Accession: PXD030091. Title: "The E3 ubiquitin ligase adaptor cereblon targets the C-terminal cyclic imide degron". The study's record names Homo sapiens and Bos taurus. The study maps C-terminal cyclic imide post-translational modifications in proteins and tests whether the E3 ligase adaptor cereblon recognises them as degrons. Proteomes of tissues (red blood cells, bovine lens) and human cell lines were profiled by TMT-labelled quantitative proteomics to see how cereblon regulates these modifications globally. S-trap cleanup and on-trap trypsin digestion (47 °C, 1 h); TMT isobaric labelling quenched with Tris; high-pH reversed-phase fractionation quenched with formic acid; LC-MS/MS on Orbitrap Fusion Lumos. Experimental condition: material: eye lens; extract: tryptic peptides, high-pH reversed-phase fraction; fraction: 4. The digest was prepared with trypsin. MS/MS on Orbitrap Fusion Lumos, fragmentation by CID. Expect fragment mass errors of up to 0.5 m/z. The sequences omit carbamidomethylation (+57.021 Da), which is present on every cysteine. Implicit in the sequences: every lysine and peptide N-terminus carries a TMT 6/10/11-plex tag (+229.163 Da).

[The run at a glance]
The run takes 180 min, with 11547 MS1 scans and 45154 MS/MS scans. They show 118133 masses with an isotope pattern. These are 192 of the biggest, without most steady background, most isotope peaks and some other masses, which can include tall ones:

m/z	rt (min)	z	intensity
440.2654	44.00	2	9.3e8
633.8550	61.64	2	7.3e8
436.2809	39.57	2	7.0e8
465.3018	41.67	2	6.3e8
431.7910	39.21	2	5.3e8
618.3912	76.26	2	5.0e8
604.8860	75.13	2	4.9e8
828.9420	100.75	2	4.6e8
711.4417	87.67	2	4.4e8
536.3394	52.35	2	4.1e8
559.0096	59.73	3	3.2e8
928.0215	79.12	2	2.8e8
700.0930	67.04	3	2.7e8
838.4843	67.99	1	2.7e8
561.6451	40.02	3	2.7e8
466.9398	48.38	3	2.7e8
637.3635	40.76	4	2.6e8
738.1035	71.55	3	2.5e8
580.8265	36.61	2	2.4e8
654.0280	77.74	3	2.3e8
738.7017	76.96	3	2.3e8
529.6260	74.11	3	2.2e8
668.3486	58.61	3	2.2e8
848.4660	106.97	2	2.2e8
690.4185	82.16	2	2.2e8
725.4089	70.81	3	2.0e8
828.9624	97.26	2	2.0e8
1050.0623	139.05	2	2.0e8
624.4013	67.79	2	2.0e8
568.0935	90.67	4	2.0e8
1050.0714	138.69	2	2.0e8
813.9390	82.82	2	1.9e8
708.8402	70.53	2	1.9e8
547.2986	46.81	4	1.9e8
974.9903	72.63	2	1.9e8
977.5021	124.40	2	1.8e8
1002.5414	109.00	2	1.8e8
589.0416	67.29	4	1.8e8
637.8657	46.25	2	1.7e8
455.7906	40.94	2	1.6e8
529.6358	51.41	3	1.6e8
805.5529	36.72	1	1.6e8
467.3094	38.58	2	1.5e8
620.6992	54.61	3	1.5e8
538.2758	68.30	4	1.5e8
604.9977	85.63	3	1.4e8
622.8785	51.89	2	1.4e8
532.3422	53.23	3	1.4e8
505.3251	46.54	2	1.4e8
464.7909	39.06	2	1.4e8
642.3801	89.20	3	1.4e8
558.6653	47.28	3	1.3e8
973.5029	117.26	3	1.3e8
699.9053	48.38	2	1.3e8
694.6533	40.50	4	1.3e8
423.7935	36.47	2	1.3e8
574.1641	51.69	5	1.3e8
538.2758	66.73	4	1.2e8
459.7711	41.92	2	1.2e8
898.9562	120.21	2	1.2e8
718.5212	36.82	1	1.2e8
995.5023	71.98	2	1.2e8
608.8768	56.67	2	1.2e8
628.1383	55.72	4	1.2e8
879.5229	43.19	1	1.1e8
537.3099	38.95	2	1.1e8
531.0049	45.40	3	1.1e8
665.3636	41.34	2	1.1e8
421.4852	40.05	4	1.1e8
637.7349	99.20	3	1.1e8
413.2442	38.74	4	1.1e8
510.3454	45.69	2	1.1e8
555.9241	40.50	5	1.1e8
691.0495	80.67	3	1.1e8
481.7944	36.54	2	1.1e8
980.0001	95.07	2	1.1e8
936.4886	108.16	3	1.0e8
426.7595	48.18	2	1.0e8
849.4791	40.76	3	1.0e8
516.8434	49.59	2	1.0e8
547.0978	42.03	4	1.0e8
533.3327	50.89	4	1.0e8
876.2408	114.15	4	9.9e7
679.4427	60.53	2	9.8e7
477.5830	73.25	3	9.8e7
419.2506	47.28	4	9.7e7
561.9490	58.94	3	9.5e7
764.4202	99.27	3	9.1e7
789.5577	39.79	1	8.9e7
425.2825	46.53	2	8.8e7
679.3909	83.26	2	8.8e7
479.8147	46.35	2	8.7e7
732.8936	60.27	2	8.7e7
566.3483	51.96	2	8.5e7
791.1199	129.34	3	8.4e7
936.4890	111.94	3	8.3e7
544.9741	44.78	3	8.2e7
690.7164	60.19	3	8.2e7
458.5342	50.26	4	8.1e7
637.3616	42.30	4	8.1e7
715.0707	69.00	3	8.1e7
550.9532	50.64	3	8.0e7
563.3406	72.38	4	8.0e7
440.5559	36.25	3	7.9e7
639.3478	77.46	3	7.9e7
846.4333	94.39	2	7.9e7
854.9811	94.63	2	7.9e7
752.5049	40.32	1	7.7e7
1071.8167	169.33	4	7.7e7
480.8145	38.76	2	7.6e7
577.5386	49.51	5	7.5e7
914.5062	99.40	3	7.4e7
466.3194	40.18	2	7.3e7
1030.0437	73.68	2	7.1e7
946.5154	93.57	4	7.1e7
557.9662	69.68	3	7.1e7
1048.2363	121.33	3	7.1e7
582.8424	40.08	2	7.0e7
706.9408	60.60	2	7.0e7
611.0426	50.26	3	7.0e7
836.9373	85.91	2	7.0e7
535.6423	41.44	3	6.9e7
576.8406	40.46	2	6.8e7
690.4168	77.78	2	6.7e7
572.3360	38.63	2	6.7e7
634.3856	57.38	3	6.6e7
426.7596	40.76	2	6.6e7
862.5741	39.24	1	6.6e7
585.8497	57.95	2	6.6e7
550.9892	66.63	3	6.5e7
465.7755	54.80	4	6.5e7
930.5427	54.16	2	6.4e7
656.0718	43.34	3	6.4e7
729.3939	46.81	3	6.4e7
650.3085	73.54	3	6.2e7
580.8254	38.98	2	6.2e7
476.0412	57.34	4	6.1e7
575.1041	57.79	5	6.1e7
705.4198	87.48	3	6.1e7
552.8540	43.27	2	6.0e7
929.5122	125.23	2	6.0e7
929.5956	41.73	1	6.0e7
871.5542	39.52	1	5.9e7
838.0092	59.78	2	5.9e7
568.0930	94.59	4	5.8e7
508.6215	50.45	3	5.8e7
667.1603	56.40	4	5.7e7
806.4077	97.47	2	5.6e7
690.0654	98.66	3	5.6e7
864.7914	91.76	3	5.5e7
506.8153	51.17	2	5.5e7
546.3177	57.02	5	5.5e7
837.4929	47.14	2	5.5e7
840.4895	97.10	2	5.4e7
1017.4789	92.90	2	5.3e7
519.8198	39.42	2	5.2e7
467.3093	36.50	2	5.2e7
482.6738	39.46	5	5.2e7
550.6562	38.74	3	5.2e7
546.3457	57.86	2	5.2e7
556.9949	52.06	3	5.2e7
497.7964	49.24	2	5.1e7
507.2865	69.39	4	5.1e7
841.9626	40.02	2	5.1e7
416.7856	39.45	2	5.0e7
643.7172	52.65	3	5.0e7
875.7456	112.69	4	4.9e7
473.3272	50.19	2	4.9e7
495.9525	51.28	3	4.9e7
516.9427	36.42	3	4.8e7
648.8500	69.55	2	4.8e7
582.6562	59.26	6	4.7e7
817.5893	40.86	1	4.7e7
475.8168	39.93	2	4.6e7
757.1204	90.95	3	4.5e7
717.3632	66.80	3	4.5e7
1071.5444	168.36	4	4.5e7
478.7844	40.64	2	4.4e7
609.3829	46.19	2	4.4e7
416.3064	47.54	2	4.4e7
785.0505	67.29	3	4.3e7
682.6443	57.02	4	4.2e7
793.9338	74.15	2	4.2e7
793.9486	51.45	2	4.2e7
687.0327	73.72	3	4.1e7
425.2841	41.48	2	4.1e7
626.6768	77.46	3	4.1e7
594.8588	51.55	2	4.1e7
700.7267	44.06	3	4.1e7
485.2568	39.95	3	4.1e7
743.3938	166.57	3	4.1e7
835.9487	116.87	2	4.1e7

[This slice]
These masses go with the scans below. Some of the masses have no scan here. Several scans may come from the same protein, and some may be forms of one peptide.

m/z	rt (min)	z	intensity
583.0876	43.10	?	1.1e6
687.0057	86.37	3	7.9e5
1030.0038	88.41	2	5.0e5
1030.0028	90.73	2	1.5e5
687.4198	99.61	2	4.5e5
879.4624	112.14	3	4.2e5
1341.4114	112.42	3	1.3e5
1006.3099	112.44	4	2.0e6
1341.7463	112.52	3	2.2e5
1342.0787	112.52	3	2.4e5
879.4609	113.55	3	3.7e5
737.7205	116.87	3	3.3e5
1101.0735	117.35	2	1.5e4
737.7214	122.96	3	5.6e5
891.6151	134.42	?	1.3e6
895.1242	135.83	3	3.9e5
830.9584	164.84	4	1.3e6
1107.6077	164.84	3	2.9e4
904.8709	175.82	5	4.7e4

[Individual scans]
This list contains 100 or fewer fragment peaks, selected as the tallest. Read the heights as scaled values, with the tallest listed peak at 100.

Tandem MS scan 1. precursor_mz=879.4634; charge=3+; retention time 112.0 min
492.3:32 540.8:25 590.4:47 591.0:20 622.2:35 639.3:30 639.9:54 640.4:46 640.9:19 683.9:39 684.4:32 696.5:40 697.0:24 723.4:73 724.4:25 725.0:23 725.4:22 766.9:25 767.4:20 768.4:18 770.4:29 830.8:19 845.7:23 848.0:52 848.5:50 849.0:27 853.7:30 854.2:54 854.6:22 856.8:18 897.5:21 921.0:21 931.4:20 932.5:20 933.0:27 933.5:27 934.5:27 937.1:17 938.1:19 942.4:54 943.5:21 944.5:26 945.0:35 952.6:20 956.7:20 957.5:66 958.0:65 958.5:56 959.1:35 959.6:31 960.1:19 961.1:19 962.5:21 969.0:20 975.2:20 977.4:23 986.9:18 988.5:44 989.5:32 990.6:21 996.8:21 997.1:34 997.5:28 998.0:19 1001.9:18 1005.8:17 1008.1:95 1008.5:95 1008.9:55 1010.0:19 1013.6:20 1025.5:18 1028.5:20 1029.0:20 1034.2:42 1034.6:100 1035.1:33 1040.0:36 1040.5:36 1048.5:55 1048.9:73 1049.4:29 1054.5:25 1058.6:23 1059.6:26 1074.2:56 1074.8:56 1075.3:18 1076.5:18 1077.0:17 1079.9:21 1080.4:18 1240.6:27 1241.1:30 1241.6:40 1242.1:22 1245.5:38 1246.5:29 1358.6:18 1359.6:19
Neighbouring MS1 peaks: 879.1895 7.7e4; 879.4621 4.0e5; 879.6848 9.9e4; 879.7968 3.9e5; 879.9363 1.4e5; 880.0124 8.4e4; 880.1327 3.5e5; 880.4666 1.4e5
Ranking:
1. AGYSDKVVIGMDVAASEFYR - 99%
Peak assignments:
m/z 942.4: y8
m/z 1245.5: y11
m/z 1358.6: y12
m/z 957.5: y15(2+)
m/z 1058.6: y17(2+)
m/z 723.4: b5
m/z 1080.4: b6
m/z 540.8: b6(2+)
m/z 639.9: b8(2+)
m/z 696.5: b9(2+)
m/z 725.0: b10(2+)
m/z 848.0: b12(2+)
m/z 897.5: b13(2+)
m/z 933.0: b14(2+)
m/z 724.4: b5 iso1
m/z 943.5: y8 iso1
m/z 1246.5: y11 iso1
m/z 1359.6: y12 iso1

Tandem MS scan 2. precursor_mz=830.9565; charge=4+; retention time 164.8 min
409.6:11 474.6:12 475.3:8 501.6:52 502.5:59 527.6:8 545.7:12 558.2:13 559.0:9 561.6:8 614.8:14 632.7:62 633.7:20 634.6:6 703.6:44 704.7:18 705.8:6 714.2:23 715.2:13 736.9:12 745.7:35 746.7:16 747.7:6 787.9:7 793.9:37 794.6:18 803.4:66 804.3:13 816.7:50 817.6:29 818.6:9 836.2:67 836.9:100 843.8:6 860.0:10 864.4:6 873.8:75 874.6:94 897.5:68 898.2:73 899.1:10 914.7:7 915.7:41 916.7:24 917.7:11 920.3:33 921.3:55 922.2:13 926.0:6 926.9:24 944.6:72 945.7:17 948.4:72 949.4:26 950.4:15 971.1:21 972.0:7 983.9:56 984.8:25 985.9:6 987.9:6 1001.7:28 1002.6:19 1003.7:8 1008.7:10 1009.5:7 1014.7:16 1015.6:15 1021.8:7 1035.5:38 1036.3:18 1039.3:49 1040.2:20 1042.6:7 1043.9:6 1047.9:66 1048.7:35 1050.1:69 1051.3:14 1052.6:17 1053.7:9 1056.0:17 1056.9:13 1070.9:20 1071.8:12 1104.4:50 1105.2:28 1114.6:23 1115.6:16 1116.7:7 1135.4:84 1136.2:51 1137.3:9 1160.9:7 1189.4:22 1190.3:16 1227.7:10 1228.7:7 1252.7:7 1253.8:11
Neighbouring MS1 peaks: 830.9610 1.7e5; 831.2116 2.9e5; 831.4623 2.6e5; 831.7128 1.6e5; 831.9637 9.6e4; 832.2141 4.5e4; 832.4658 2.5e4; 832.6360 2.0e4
Ranking:
1. MAEAIAQGLIQAGKVEAEHVLASAPSDR - 99%
Peak assignments:
m/z 474.6: y4
m/z 545.7: y5
m/z 703.6: y7
m/z 915.7: y9
m/z 1052.6: y10
m/z 1252.7: y12
m/z 948.4: y16(2+)
m/z 983.9: y17(2+)
m/z 1047.9: y18(2+)
m/z 1104.4: y19(2+)
m/z 1160.9: y20(2+)
m/z 1189.4: y21(2+)
m/z 987.9: y27(3+)
m/z 561.6: b3
m/z 745.7: b5
m/z 944.6: b7
m/z 1001.7: b8
m/z 1114.6: b9
m/z 971.1: b15(2+)
m/z 1035.5: b16(2+)
m/z 1070.9: b17(2+)
m/z 1135.4: b18(2+)
m/z 873.8: b21(3+)
m/z 816.7: y8 or b6
m/z 836.2: y22(3+) or b20(3+)
m/z 897.5: y24(3+) or b22(3+)
m/z 921.3: b14(2+) or y25(3+)
m/z 704.7: y7 iso1
m/z 746.7: b5 iso1
m/z 916.7: y9 iso1
m/z 945.7: b7 iso1
m/z 1002.6: b8 iso1
m/z 1053.7: y10 iso1
m/z 1115.6: b9 iso1

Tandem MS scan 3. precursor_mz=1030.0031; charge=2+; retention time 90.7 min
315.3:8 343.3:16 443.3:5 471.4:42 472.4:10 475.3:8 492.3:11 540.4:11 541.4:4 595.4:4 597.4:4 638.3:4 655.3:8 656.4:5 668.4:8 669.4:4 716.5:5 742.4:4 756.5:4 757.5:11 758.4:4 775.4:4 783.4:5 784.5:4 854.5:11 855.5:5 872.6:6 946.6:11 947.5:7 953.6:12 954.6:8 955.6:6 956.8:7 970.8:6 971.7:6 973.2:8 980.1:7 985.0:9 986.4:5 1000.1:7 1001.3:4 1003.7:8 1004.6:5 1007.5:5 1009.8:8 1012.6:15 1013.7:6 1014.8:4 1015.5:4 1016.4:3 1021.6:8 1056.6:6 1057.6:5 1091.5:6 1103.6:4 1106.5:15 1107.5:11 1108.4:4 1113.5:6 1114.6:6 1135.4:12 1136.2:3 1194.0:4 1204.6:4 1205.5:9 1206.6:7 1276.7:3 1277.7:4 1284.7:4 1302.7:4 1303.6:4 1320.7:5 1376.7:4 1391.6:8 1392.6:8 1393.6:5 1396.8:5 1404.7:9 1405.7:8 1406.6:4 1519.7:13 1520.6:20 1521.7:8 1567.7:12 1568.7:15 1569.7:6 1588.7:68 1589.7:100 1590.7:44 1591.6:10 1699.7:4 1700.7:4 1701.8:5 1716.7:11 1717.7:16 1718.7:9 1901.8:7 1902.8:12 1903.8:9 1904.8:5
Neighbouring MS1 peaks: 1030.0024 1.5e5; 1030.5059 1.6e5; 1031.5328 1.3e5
Ranking:
1. IQS(-18.01)GAWVCYQYPGYR - 90%
Peak assignments:
m/z 492.3: y4
m/z 655.3: y5
m/z 783.4: y6
m/z 946.6: y7
m/z 1106.5: y8
m/z 1205.5: y9
m/z 1391.6: y10
m/z 1519.7: y12
m/z 1588.7: y13
m/z 1716.7: y14
m/z 343.3: b1
m/z 471.4: b2
m/z 540.4: b3
m/z 597.4: b4
m/z 668.4: b5
m/z 854.5: b6
m/z 953.6: b7
m/z 1113.5: b8
m/z 1276.7: b9
m/z 1404.7: b10
m/z 1567.7: b11
m/z 475.3: y4-NH3
m/z 638.3: y5-NH3
m/z 1699.7: y14-NH3
m/z 315.3: a1
m/z 443.3: a2
m/z 1376.7: a10
m/z 472.4: b2 iso1
m/z 541.4: b3 iso1
m/z 669.4: b5 iso1
m/z 855.5: b6 iso1
m/z 947.5: y7 iso1
m/z 954.6: b7 iso1
m/z 1107.5: y8 iso1
m/z 1206.6: y9 iso1
m/z 1392.6: y10 iso1
m/z 1405.7: b10 iso1
m/z 1700.7: y14-NH3 iso1

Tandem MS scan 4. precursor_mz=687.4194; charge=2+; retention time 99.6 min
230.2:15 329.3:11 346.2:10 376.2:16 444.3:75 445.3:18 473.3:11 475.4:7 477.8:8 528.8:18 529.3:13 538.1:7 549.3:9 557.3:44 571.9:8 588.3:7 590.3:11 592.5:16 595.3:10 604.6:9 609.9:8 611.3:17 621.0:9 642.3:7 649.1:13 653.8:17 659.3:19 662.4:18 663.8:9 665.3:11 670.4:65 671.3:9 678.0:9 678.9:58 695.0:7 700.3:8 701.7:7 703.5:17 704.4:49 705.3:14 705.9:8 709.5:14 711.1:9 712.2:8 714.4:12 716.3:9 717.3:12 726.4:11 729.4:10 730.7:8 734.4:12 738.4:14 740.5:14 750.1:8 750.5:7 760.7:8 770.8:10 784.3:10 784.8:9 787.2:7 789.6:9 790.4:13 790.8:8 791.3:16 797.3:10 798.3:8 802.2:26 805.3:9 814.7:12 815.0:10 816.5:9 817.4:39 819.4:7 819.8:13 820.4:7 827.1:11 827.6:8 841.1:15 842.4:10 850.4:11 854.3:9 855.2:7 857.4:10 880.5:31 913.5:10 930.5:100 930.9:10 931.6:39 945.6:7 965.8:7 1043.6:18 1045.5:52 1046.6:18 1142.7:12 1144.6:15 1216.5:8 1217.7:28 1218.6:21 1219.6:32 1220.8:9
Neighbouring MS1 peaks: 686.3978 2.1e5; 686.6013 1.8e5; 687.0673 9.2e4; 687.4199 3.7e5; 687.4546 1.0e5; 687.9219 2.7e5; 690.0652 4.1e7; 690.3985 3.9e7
Ranking:
1. VDLLPLYVGR - 99%
Peak assignments:
m/z 704.4: y6
m/z 817.4: y7
m/z 930.5: y8
m/z 1045.5: y9
m/z 329.3: b1
m/z 444.3: b2
m/z 557.3: b3
m/z 670.4: b4
m/z 880.5: b6
m/z 1043.6: b7
m/z 1142.7: b8
m/z 590.3: y5-NH3
m/z 913.5: y8-NH3
m/z 750.5: b5-NH3
m/z 529.3: a3
m/z 642.3: a4
m/z 678.9: precursor-H2O(2+)
m/z 445.3: b2 iso1
m/z 671.3: b4 iso1
m/z 705.3: y6 iso1
m/z 1046.6: y9 iso1

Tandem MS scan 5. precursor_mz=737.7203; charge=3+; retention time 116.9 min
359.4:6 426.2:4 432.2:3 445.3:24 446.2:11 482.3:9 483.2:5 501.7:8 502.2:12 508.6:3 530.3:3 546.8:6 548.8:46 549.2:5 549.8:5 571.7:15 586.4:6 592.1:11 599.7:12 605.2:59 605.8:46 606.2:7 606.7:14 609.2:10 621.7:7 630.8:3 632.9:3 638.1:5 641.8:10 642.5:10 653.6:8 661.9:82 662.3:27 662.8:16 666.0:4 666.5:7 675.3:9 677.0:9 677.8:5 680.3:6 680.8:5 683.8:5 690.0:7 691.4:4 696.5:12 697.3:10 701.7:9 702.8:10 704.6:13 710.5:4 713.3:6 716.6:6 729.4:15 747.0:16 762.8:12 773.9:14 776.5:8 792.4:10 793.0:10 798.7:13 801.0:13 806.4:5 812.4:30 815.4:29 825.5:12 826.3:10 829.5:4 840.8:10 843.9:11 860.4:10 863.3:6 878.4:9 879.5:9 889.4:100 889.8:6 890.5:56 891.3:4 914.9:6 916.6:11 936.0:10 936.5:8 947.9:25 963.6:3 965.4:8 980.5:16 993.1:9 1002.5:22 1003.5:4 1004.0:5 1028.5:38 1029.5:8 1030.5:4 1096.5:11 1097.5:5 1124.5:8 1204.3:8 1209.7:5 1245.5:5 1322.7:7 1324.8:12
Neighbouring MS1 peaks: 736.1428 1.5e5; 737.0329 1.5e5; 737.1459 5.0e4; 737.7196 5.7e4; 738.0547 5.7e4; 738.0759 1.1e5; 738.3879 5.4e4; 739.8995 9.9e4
Ranking:
1. LAM(+15.99)QEFMILPVGAENFR - 90%
Peak assignments:
m/z 792.4: y7
m/z 889.4: y8
m/z 445.3: y8(2+)
m/z 1002.5: y9
m/z 502.2: y9(2+)
m/z 965.4: b6
m/z 1096.5: b7
m/z 548.8: b7(2+)
m/z 1209.7: b8
m/z 605.2: b8(2+)
m/z 1322.7: b9
m/z 661.9: b9(2+)
m/z 710.5: b10(2+)
m/z 675.3: y6-H2O
m/z 879.5: b14-H2O(2+)
m/z 1003.5: y9 iso1
m/z 1097.5: b7 iso1

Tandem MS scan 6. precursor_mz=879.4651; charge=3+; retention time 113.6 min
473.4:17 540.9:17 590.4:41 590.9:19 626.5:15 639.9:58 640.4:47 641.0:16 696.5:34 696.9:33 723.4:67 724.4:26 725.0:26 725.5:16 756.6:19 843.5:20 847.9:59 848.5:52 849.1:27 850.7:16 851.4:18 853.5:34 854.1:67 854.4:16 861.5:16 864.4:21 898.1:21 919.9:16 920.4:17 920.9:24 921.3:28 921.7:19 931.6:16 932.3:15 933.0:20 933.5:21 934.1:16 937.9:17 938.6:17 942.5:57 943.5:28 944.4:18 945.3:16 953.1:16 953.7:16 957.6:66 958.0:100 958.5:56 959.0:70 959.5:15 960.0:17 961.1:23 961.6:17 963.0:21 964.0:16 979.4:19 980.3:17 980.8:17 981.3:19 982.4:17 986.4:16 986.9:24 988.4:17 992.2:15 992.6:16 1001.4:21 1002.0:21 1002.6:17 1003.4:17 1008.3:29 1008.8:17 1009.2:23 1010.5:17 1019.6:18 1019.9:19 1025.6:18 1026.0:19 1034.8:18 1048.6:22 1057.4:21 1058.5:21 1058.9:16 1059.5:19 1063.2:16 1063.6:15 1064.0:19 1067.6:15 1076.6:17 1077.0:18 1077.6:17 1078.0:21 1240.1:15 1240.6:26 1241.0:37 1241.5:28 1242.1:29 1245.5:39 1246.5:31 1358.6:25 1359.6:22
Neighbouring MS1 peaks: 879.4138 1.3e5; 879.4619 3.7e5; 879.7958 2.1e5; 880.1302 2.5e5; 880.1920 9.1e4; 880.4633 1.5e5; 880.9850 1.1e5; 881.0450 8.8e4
The same precursor as scan 1, but 2 min later. The peaks in common include scan 1's b9(2+), b10(2+), b12(2+), b14(2+), y8, y11, y12 and y15(2+).
Ranking:
1. AGYSDKVVIGMDVAASEFYR - 99%
Peak assignments:
m/z 843.5: y7
m/z 942.5: y8
m/z 1057.4: y9
m/z 1245.5: y11
m/z 1358.6: y12
m/z 957.6: y15(2+)
m/z 723.4: b5
m/z 639.9: b8(2+)
m/z 696.5: b9(2+)
m/z 725.0: b10(2+)
m/z 847.9: b12(2+)
m/z 933.0: b14(2+)
m/z 1076.6: b17(2+)
m/z 1063.6: b6-NH3
m/z 590.4: b7(2+) or b4-H2O
m/z 724.4: b5 iso1
m/z 943.5: y8 iso1
m/z 1246.5: y11 iso1
m/z 1359.6: y12 iso1

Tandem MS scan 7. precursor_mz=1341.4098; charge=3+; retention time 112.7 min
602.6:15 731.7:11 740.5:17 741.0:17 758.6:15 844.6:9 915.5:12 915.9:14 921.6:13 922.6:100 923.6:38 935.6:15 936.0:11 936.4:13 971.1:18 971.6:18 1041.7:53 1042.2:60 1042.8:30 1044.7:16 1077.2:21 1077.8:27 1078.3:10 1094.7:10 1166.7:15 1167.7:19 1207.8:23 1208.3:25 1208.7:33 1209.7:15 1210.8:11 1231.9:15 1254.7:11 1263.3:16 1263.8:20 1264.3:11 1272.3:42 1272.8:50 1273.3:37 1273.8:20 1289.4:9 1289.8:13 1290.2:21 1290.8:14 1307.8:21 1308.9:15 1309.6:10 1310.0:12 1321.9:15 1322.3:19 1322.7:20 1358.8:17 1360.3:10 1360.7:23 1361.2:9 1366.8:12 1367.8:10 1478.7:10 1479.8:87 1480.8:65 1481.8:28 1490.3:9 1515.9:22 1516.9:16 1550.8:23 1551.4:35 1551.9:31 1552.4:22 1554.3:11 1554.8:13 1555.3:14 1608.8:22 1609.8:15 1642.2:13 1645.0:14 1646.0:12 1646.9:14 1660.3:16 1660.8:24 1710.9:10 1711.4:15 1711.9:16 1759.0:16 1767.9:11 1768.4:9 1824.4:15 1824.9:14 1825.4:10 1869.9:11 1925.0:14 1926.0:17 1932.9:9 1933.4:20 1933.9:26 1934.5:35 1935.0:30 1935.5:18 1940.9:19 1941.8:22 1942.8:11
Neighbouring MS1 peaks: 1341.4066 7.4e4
Ranking:
1. YGKDATNVGDEGGFAPNILENKEALELLK - 99%
Peak assignments:
m/z 602.6: y3
m/z 844.6: y5
m/z 915.5: y6
m/z 1044.7: y7
m/z 1515.9: y9
m/z 758.6: y9(2+)
m/z 1645.0: y10
m/z 1041.7: y14(2+)
m/z 1207.8: y18(2+)
m/z 1272.3: y19(2+)
m/z 1550.8: y25(2+)
m/z 922.6: b4
m/z 1094.7: b6
m/z 1208.7: b7
m/z 1307.8: b8
m/z 1479.8: b10
m/z 740.5: b10(2+)
m/z 1608.8: b11
m/z 1869.9: b14
m/z 935.6: b14(2+)
m/z 1940.9: b15
m/z 971.1: b15(2+)
m/z 1554.3: b23(2+)
m/z 1710.9: b26(2+)
m/z 1824.4: b28(2+)
m/z 1289.8: b8-H2O
m/z 1290.8: b8-NH3
m/z 923.6: b4 iso1
m/z 1209.7: b7 iso1
m/z 1308.9: b8 iso1
m/z 1480.8: b10 iso1
m/z 1516.9: y9 iso1
m/z 1609.8: b11 iso1
m/z 1646.0: y10 iso1
m/z 1941.8: b15 iso1

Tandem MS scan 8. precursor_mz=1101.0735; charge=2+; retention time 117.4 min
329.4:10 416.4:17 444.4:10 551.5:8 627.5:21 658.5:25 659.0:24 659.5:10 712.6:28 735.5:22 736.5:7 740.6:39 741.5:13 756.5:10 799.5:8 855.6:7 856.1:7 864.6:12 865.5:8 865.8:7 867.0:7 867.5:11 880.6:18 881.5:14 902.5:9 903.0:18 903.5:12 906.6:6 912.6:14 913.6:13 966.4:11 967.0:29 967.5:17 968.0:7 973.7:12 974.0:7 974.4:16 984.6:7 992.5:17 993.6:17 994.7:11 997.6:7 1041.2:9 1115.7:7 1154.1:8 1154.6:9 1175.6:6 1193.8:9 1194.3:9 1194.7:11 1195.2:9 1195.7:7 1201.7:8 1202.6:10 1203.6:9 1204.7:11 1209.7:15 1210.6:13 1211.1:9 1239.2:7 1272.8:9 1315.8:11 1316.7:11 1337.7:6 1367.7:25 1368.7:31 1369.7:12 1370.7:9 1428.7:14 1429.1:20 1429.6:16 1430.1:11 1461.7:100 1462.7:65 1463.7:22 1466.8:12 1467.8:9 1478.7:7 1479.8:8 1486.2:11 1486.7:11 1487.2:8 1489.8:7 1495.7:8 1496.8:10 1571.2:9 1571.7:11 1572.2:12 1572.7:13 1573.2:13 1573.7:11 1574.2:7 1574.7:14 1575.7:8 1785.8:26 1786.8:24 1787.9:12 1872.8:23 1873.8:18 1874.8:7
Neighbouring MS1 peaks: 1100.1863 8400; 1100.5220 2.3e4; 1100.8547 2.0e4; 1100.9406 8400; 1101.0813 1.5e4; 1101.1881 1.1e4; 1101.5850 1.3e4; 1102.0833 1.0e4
Ranking:
1. VSPNLPCIVQEGAMVMAR - 90%
Peak assignments:
m/z 735.5: y7
m/z 864.6: y8
m/z 992.5: y9
m/z 1204.7: y11
m/z 1461.7: y13
m/z 1574.7: y14
m/z 1785.8: y16
m/z 1872.8: y17
m/z 329.4: b1
m/z 416.4: b2
m/z 627.5: b4
m/z 740.6: b5
m/z 997.6: b7
m/z 1209.7: b9
m/z 1337.7: b10
m/z 1466.8: b11
m/z 712.6: a5
m/z 736.5: y7 iso1
m/z 741.5: b5 iso1
m/z 865.5: y8 iso1
m/z 1210.6: b9 iso1
m/z 1462.7: y13 iso1
m/z 1467.8: b11 iso1
m/z 1575.7: y14 iso1
m/z 1786.8: y16 iso1
m/z 1873.8: y17 iso1

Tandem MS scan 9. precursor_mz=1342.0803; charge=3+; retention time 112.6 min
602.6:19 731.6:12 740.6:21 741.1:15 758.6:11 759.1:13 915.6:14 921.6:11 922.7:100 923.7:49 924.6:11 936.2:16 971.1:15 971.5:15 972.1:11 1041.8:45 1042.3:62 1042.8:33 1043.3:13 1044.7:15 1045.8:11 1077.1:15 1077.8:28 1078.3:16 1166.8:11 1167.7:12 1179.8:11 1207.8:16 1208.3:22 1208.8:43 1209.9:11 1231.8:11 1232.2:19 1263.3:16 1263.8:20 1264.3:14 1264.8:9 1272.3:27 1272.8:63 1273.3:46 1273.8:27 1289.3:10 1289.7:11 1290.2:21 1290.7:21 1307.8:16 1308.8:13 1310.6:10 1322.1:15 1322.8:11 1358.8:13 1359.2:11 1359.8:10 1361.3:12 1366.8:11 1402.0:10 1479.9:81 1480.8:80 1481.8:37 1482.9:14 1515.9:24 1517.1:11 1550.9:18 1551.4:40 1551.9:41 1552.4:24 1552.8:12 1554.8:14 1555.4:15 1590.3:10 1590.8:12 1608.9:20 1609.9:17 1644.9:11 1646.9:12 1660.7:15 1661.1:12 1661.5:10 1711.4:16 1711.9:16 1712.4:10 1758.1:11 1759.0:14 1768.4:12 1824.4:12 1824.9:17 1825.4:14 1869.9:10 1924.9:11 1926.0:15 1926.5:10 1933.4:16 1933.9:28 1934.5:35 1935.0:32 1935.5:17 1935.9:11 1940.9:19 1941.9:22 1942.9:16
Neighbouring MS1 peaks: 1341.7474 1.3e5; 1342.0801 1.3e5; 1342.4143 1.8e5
Ranking:
1. YGKDATNVGDEGGFAPN(+0.98)ILENKEALELLK isolated at M+1 - 85%
Peak assignments:
m/z 602.6: y3
m/z 731.6: y4
m/z 915.6: y6
m/z 1044.7: y7
m/z 1402.0: y8
m/z 1644.9: y10
m/z 1758.1: y11
m/z 1042.3: y14(2+)
m/z 1179.8: y17(2+)
m/z 1208.3: y18(2+)
m/z 1272.8: y19(2+)
m/z 1358.8: y21(2+)
m/z 1551.4: y25(2+)
m/z 922.7: b4
m/z 1307.8: b8
m/z 1479.9: b10
m/z 740.6: b10(2+)
m/z 1869.9: b14
m/z 1940.9: b15
m/z 971.1: b15(2+)
m/z 1077.1: b17(2+)
m/z 1554.8: b23(2+)
m/z 1590.3: b24(2+)
m/z 1646.9: b25(2+)
m/z 1711.4: b26(2+)
m/z 1824.9: b28(2+)
m/z 1289.7: b8-H2O
m/z 1515.9: y9 or y24(2+)
m/z 1608.9: b11 or y26(2+)
m/z 923.7: b4 iso1
m/z 1045.8: y7 iso1
m/z 1308.8: b8 iso1
m/z 1480.8: b10 iso1
m/z 1941.9: b15 iso1

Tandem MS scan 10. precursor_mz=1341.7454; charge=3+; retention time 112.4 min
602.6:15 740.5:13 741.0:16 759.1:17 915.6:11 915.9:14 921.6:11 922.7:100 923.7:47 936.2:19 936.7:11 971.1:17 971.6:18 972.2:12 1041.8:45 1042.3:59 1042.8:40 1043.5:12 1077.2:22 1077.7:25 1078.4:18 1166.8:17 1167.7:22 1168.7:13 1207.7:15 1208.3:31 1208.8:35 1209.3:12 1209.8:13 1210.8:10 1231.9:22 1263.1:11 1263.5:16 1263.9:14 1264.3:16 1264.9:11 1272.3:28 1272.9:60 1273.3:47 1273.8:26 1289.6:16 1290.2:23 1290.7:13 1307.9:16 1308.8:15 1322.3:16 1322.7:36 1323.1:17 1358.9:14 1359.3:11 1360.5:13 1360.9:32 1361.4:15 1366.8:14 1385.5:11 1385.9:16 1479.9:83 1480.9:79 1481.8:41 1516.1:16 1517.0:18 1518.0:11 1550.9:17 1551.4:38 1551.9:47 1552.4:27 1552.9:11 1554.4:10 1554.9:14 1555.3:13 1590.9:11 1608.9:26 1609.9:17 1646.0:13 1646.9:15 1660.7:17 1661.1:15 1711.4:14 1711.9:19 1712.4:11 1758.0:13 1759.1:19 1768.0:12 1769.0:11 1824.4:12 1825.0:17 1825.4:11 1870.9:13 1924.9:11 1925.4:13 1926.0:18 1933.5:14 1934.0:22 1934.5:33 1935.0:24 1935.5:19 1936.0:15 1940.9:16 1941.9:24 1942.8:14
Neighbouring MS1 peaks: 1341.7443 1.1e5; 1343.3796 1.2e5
Ranking:
1. YGKDATNVGDEGGFAPNILEN(+0.98)KEALELLK - 45%
2. YGKDATNVGDEGGFAPN(+0.98)ILENKEALELLK - 40%
Peak assignments (best match):
m/z 602.6: y3
m/z 915.6: y6
m/z 1517.0: y9
m/z 759.1: y9(2+)
m/z 1646.0: y10
m/z 1759.1: y11
m/z 936.7: y12(2+)
m/z 1042.3: y14(2+)
m/z 1208.3: y18(2+)
m/z 1272.9: y19(2+)
m/z 1358.9: y21(2+)
m/z 1516.1: y24(2+)
m/z 1551.4: y25(2+)
m/z 922.7: b4
m/z 1307.9: b8
m/z 1479.9: b10
m/z 740.5: b10(2+)
m/z 1940.9: b15
m/z 971.1: b15(2+)
m/z 1554.9: b23(2+)
m/z 1646.9: b25(2+)
m/z 1711.4: b26(2+)
m/z 1768.0: b27(2+)
m/z 1824.4: b28(2+)
m/z 1077.7: y15(2+) or b6-NH3
m/z 1608.9: b11 or y26(2+)
m/z 923.7: b4 iso1
m/z 1308.8: b8 iso1
m/z 1480.9: b10 iso1
m/z 1518.0: y9 iso1

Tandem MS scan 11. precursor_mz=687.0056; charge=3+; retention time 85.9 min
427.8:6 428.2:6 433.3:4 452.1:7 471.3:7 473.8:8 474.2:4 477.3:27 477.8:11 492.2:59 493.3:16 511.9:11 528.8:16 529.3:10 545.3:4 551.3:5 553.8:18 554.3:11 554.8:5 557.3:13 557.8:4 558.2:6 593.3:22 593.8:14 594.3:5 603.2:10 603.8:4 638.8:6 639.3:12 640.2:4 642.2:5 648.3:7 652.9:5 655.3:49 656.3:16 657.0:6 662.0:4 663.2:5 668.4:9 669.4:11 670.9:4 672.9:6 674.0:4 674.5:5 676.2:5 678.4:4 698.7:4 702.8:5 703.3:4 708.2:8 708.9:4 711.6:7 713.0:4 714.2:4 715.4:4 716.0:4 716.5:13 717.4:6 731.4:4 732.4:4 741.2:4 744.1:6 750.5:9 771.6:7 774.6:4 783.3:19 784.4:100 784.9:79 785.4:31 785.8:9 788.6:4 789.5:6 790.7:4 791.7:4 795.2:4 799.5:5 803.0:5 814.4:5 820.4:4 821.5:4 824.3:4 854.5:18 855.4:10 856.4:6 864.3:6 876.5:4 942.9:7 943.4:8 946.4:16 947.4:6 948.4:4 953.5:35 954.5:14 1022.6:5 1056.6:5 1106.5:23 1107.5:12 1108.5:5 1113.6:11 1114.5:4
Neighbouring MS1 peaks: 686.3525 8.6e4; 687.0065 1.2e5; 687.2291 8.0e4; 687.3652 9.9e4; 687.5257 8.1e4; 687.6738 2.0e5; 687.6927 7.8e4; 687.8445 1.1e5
Same neutral mass as scan 3, at another charge, but 5 min earlier. The peaks in common include scan 3's b6, b7, b8, y4, y5, y6, y7 and y8.
Ranking:
1. IQS(-18.01)GAWVCYQYPGYR - 80%
Peak assignments:
m/z 492.2: y4
m/z 655.3: y5
m/z 783.3: y6
m/z 946.4: y7
m/z 1106.5: y8
m/z 553.8: y8(2+)
m/z 603.2: y9(2+)
m/z 471.3: b2
m/z 668.4: b5
m/z 854.5: b6
m/z 953.5: b7
m/z 477.3: b7(2+)
m/z 1113.6: b8
m/z 557.3: b8(2+)
m/z 784.4: b11(2+)
m/z 493.3: y4 iso1
m/z 656.3: y5 iso1
m/z 855.4: b6 iso1
m/z 947.4: y7 iso1
m/z 954.5: b7 iso1
m/z 1107.5: y8 iso1
m/z 1114.5: b8 iso1

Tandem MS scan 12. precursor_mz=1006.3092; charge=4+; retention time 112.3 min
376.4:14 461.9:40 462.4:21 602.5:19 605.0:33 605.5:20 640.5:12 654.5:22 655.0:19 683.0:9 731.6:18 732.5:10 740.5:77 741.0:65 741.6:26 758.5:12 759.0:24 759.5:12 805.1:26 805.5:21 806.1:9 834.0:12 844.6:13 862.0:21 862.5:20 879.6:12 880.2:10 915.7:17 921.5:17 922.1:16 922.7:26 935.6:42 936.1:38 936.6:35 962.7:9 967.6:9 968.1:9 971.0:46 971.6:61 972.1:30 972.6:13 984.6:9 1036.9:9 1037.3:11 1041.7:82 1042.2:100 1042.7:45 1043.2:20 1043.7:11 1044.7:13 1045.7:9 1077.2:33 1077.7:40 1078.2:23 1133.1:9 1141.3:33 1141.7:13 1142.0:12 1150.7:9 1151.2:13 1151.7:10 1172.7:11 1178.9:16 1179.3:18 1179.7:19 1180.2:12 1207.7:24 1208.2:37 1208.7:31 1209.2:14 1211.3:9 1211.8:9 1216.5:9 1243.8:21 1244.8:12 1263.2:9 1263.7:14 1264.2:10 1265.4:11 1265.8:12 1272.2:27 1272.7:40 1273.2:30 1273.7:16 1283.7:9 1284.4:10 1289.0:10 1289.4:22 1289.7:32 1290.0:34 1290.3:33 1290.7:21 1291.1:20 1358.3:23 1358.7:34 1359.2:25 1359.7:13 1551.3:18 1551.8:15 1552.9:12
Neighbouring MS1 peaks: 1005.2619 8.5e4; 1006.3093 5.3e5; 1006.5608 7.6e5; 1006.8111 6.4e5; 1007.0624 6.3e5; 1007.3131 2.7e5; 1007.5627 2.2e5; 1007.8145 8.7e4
Same neutral mass as scan 7, at another charge and at about the same time. Shared peaks include scan 7's b15(2+), y3, y5, y6, y7, y14(2+), y18(2+) and y19(2+).
Ranking:
1. YGKDATNVGDEGGFAPNILENKEALELLK - 99%
Peak assignments:
m/z 376.4: y1
m/z 602.5: y3
m/z 731.6: y4
m/z 844.6: y5
m/z 915.7: y6
m/z 1044.7: y7
m/z 879.6: y11(2+)
m/z 1041.7: y14(2+)
m/z 1077.2: y15(2+)
m/z 1150.7: y16(2+)
m/z 1179.3: y17(2+)
m/z 1208.2: y18(2+)
m/z 1272.2: y19(2+)
m/z 1358.7: y21(2+)
m/z 922.7: b4
m/z 461.9: b4(2+)
m/z 1208.7: b7
m/z 605.0: b7(2+)
m/z 654.5: b8(2+)
m/z 683.0: b9(2+)
m/z 740.5: b10(2+)
m/z 805.1: b11(2+)
m/z 862.0: b13(2+)
m/z 935.6: b14(2+)
m/z 971.0: b15(2+)
m/z 1133.1: b18(2+)
m/z 1141.3: b26(3+)
m/z 1289.7: b8-H2O
m/z 732.5: y4 iso1
m/z 1045.7: y7 iso1

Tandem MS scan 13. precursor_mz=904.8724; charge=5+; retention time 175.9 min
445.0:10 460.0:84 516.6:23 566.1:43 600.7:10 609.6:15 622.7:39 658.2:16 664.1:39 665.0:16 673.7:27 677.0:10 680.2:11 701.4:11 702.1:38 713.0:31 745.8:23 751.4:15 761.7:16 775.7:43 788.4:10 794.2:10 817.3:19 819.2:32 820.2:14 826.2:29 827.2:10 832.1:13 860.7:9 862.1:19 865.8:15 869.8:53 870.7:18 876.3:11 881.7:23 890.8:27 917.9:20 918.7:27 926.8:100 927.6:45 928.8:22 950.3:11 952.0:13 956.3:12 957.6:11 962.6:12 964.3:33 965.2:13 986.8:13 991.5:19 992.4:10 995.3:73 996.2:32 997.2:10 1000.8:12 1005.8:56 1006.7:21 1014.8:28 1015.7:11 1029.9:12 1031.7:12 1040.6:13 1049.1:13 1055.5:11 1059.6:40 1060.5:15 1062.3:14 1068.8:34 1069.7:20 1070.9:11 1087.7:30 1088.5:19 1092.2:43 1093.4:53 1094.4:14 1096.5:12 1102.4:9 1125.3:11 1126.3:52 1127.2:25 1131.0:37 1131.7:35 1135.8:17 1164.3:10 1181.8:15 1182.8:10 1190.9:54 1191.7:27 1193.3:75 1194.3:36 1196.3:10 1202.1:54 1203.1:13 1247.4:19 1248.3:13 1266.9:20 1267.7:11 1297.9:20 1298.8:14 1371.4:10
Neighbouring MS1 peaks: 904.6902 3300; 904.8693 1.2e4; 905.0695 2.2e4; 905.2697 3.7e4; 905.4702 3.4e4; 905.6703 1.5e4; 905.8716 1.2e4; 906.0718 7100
Ranking:
1. SKEDLVSQGFTEFTIEDFHNTFMDLIEQVEKR - 99%
Peak assignments:
m/z 622.7: y8(2+)
m/z 819.2: y11(2+)
m/z 869.8: y12(2+)
m/z 995.3: y14(2+)
m/z 1068.8: y15(2+)
m/z 1126.3: y16(2+)
m/z 1190.9: y17(2+)
m/z 1247.4: y18(2+)
m/z 1297.9: y19(2+)
m/z 1371.4: y20(2+)
m/z 918.7: b4
m/z 460.0: b4(2+)
m/z 1031.7: b5
m/z 516.6: b5(2+)
m/z 609.6: b7(2+)
m/z 673.7: b8(2+)
m/z 702.1: b9(2+)
m/z 964.3: b13(2+)
m/z 1135.8: b16(2+)
m/z 1193.3: b17(2+)
m/z 1266.9: b18(2+)
m/z 1093.4: b24(3+)
m/z 566.1: b6(2+) or y7(2+)
m/z 775.7: b10(2+) or a3
m/z 890.8: b12(2+) or b19(3+)

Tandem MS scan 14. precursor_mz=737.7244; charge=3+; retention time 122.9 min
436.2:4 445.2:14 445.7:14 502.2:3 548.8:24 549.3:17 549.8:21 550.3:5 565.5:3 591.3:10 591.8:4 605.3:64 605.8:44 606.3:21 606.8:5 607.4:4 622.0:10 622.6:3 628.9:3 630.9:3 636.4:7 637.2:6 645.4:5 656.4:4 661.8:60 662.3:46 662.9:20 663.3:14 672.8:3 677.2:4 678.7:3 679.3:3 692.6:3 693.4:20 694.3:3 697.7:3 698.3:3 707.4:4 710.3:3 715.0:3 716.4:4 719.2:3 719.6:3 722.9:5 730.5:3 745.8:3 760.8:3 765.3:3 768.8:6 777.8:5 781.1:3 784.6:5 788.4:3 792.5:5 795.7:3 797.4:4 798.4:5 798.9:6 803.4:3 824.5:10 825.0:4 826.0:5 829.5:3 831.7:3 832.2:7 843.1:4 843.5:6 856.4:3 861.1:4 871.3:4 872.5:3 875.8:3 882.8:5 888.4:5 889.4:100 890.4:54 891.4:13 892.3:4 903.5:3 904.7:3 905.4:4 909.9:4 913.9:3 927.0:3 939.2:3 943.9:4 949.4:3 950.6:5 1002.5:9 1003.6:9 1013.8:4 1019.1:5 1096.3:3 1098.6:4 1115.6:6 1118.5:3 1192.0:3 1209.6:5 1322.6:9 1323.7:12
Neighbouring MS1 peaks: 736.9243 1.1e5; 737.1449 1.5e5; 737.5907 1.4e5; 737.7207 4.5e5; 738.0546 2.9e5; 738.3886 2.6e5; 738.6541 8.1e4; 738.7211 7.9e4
Same precursor as scan 5, but 6 min later. A modification may sit on another residue here, which would move the fragments between the two sites. Shared peaks include that scan's b7(2+), b8, b8(2+), b9, b9(2+), y8, y8(2+) and y9.
Ranking:
1. LAMQEFM(+15.99)ILPVGAENFR - 70%
2. LAM(+15.99)QEFMILPVGAENFR - 20%
Peak assignments (best match):
m/z 436.2: y3
m/z 693.4: y6
m/z 889.4: y8
m/z 445.2: y8(2+)
m/z 1002.5: y9
m/z 1115.6: y10
m/z 949.4: b6
m/z 548.8: b7(2+)
m/z 1209.6: b8
m/z 605.3: b8(2+)
m/z 1322.6: b9
m/z 661.8: b9(2+)
m/z 694.3: y6 iso1
m/z 890.4: y8 iso1

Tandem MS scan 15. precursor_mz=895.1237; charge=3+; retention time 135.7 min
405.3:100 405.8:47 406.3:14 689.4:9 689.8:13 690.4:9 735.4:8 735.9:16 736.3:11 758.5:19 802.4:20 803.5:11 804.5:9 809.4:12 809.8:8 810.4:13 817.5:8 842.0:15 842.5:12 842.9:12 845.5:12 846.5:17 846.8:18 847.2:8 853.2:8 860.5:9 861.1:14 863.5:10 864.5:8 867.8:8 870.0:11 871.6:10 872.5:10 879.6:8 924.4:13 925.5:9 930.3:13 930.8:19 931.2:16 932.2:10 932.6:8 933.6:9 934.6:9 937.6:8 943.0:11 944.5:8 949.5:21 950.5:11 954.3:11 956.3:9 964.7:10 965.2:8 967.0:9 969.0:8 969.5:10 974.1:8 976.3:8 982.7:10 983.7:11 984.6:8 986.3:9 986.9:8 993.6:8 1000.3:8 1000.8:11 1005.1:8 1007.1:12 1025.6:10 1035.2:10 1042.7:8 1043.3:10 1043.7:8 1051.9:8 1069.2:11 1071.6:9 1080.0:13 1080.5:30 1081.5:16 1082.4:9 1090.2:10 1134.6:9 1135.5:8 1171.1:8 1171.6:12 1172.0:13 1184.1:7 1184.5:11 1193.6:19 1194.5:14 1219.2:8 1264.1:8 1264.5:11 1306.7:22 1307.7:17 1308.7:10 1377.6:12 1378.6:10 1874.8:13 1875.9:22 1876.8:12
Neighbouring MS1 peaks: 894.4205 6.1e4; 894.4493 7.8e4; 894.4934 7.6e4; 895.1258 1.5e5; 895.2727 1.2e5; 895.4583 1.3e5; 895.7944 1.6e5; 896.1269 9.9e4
Ranking:
1. LAMQEFMILPVGAEN(+0.98)FREAMR - 90%
Peak assignments:
m/z 809.4: y6
m/z 405.3: y6(2+)
m/z 924.4: y7
m/z 1377.6: y12
m/z 689.8: y12(2+)
m/z 867.8: y15(2+)
m/z 1171.1: y20(2+)
m/z 949.5: b6
m/z 1080.5: b7
m/z 1193.6: b8
m/z 1306.7: b9
m/z 871.6: b14-H2O(2+)
m/z 802.4: b5 or y14(2+)
m/z 925.5: y7 iso1
m/z 950.5: b6 iso1
m/z 1081.5: b7 iso1
m/z 1194.5: b8 iso1
m/z 1307.7: b9 iso1
m/z 1378.6: y12 iso1

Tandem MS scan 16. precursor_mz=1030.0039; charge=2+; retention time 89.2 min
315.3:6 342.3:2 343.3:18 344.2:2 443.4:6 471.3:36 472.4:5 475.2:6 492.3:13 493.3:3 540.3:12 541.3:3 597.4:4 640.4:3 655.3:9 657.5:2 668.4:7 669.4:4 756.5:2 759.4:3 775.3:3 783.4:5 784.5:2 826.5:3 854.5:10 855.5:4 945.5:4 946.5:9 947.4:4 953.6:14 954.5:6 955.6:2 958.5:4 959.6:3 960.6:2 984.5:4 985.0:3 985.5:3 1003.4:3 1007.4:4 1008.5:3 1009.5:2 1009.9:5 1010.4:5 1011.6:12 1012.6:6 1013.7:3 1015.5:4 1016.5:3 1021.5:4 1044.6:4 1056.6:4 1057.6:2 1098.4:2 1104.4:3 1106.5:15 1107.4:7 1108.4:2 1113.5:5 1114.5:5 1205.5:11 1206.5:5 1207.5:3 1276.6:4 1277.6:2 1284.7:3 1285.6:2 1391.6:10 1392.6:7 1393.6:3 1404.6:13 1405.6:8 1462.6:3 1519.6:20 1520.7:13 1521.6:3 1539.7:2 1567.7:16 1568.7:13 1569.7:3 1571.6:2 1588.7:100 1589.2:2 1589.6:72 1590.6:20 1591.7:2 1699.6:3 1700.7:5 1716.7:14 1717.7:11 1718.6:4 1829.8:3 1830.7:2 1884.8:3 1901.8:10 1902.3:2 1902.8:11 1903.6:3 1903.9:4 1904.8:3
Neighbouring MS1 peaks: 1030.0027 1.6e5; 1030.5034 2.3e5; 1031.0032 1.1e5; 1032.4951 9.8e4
Same precursor as scan 3, but 2 min earlier. The peaks in common include scan 3's y6, y7, y8, y9, y10, y12, y13 and y14.
Ranking:
1. IQS(-18.01)GAWVCYQYPGYR - 90%
Peak assignments:
m/z 492.3: y4
m/z 655.3: y5
m/z 783.4: y6
m/z 946.5: y7
m/z 1106.5: y8
m/z 1205.5: y9
m/z 1391.6: y10
m/z 1462.6: y11
m/z 1519.6: y12
m/z 1588.7: y13
m/z 1716.7: y14
m/z 343.3: b1
m/z 471.3: b2
m/z 540.3: b3
m/z 597.4: b4
m/z 668.4: b5
m/z 854.5: b6
m/z 953.6: b7
m/z 1113.5: b8
m/z 1276.6: b9
m/z 1404.6: b10
m/z 1567.7: b11
m/z 1884.8: b14
m/z 475.2: y4-NH3
m/z 1571.6: y13-NH3
m/z 315.3: a1
m/z 443.4: a2
m/z 640.4: a5
m/z 826.5: a6
m/z 472.4: b2 iso1
m/z 493.3: y4 iso1
m/z 541.3: b3 iso1
m/z 669.4: b5 iso1
m/z 784.5: y6 iso1
m/z 855.5: b6 iso1
m/z 947.4: y7 iso1
m/z 954.5: b7 iso1
m/z 1107.4: y8 iso1
m/z 1206.5: y9 iso1
m/z 1277.6: b9 iso1
m/z 1392.6: y10 iso1
m/z 1405.6: b10 iso1
m/z 1520.7: y12 iso1
m/z 1568.7: b11 iso1
m/z 1717.7: y14 iso1

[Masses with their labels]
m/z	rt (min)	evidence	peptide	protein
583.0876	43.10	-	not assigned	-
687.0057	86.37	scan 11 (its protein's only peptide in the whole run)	IQS(-18.01)GAWVCYQYPGYR (uncertain)	CRYBA1, if the peptide is right (rests on one peptide)
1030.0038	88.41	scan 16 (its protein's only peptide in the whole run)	IQS(-18.01)GAWVCYQYPGYR	CRYBA1 (rests on one peptide)
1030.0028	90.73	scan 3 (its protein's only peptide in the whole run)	IQS(-18.01)GAWVCYQYPGYR	CRYBA1 (rests on one peptide)
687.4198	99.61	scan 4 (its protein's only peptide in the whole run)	VDLLPLYVGR	TGM2 (rests on one peptide)
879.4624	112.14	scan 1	AGYSDKVVIGMDVAASEFYR	ENO1
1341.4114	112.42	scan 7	YGKDATNVGDEGGFAPNILENKEALELLK	ENO1
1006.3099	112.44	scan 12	YGKDATNVGDEGGFAPNILENKEALELLK	ENO1
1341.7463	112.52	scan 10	YGKDATNVGDEGGFAPNILEN(+0.98)KEALELLK (site uncertain)	ENO1
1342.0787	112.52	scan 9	YGKDATNVGDEGGFAPN(+0.98)ILENKEALELLK isolated at M+1	ENO1
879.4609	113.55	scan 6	AGYSDKVVIGMDVAASEFYR	ENO1
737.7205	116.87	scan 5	LAM(+15.99)QEFMILPVGAENFR	ENO1
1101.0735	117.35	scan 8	VSPNLPCIVQEGAMVMAR	PYCR3
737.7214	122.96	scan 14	LAMQEFM(+15.99)ILPVGAENFR (site uncertain)	ENO1
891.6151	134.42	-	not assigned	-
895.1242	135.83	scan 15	LAMQEFMILPVGAEN(+0.98)FREAMR	ENO1
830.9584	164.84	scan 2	MAEAIAQGLIQAGKVEAEHVLASAPSDR	PYCR3
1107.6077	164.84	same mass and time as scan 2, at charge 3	MAEAIAQGLIQAGKVEAEHVLASAPSDR	PYCR3
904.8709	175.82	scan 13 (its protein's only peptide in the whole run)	SKEDLVSQGFTEFTIEDFHNTFMDLIEQVEKR	OTUB1 (rests on one peptide)

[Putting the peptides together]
- Scans 1, 5, 6, 7, 9, 10, 12, 14 and 15: 4 peptides of Alpha-enolase (ENO1, Q9XSJ4). These scans cover residues 163-183, 200-228 and 234-253 of its 434 residues.
- Scans 2 and 8: 2 peptides of Pyrroline-5-carboxylate reductase 3 (PYCR3, Q58D08). These scans cover residues 21-48 and 125-142 of its 308 residues.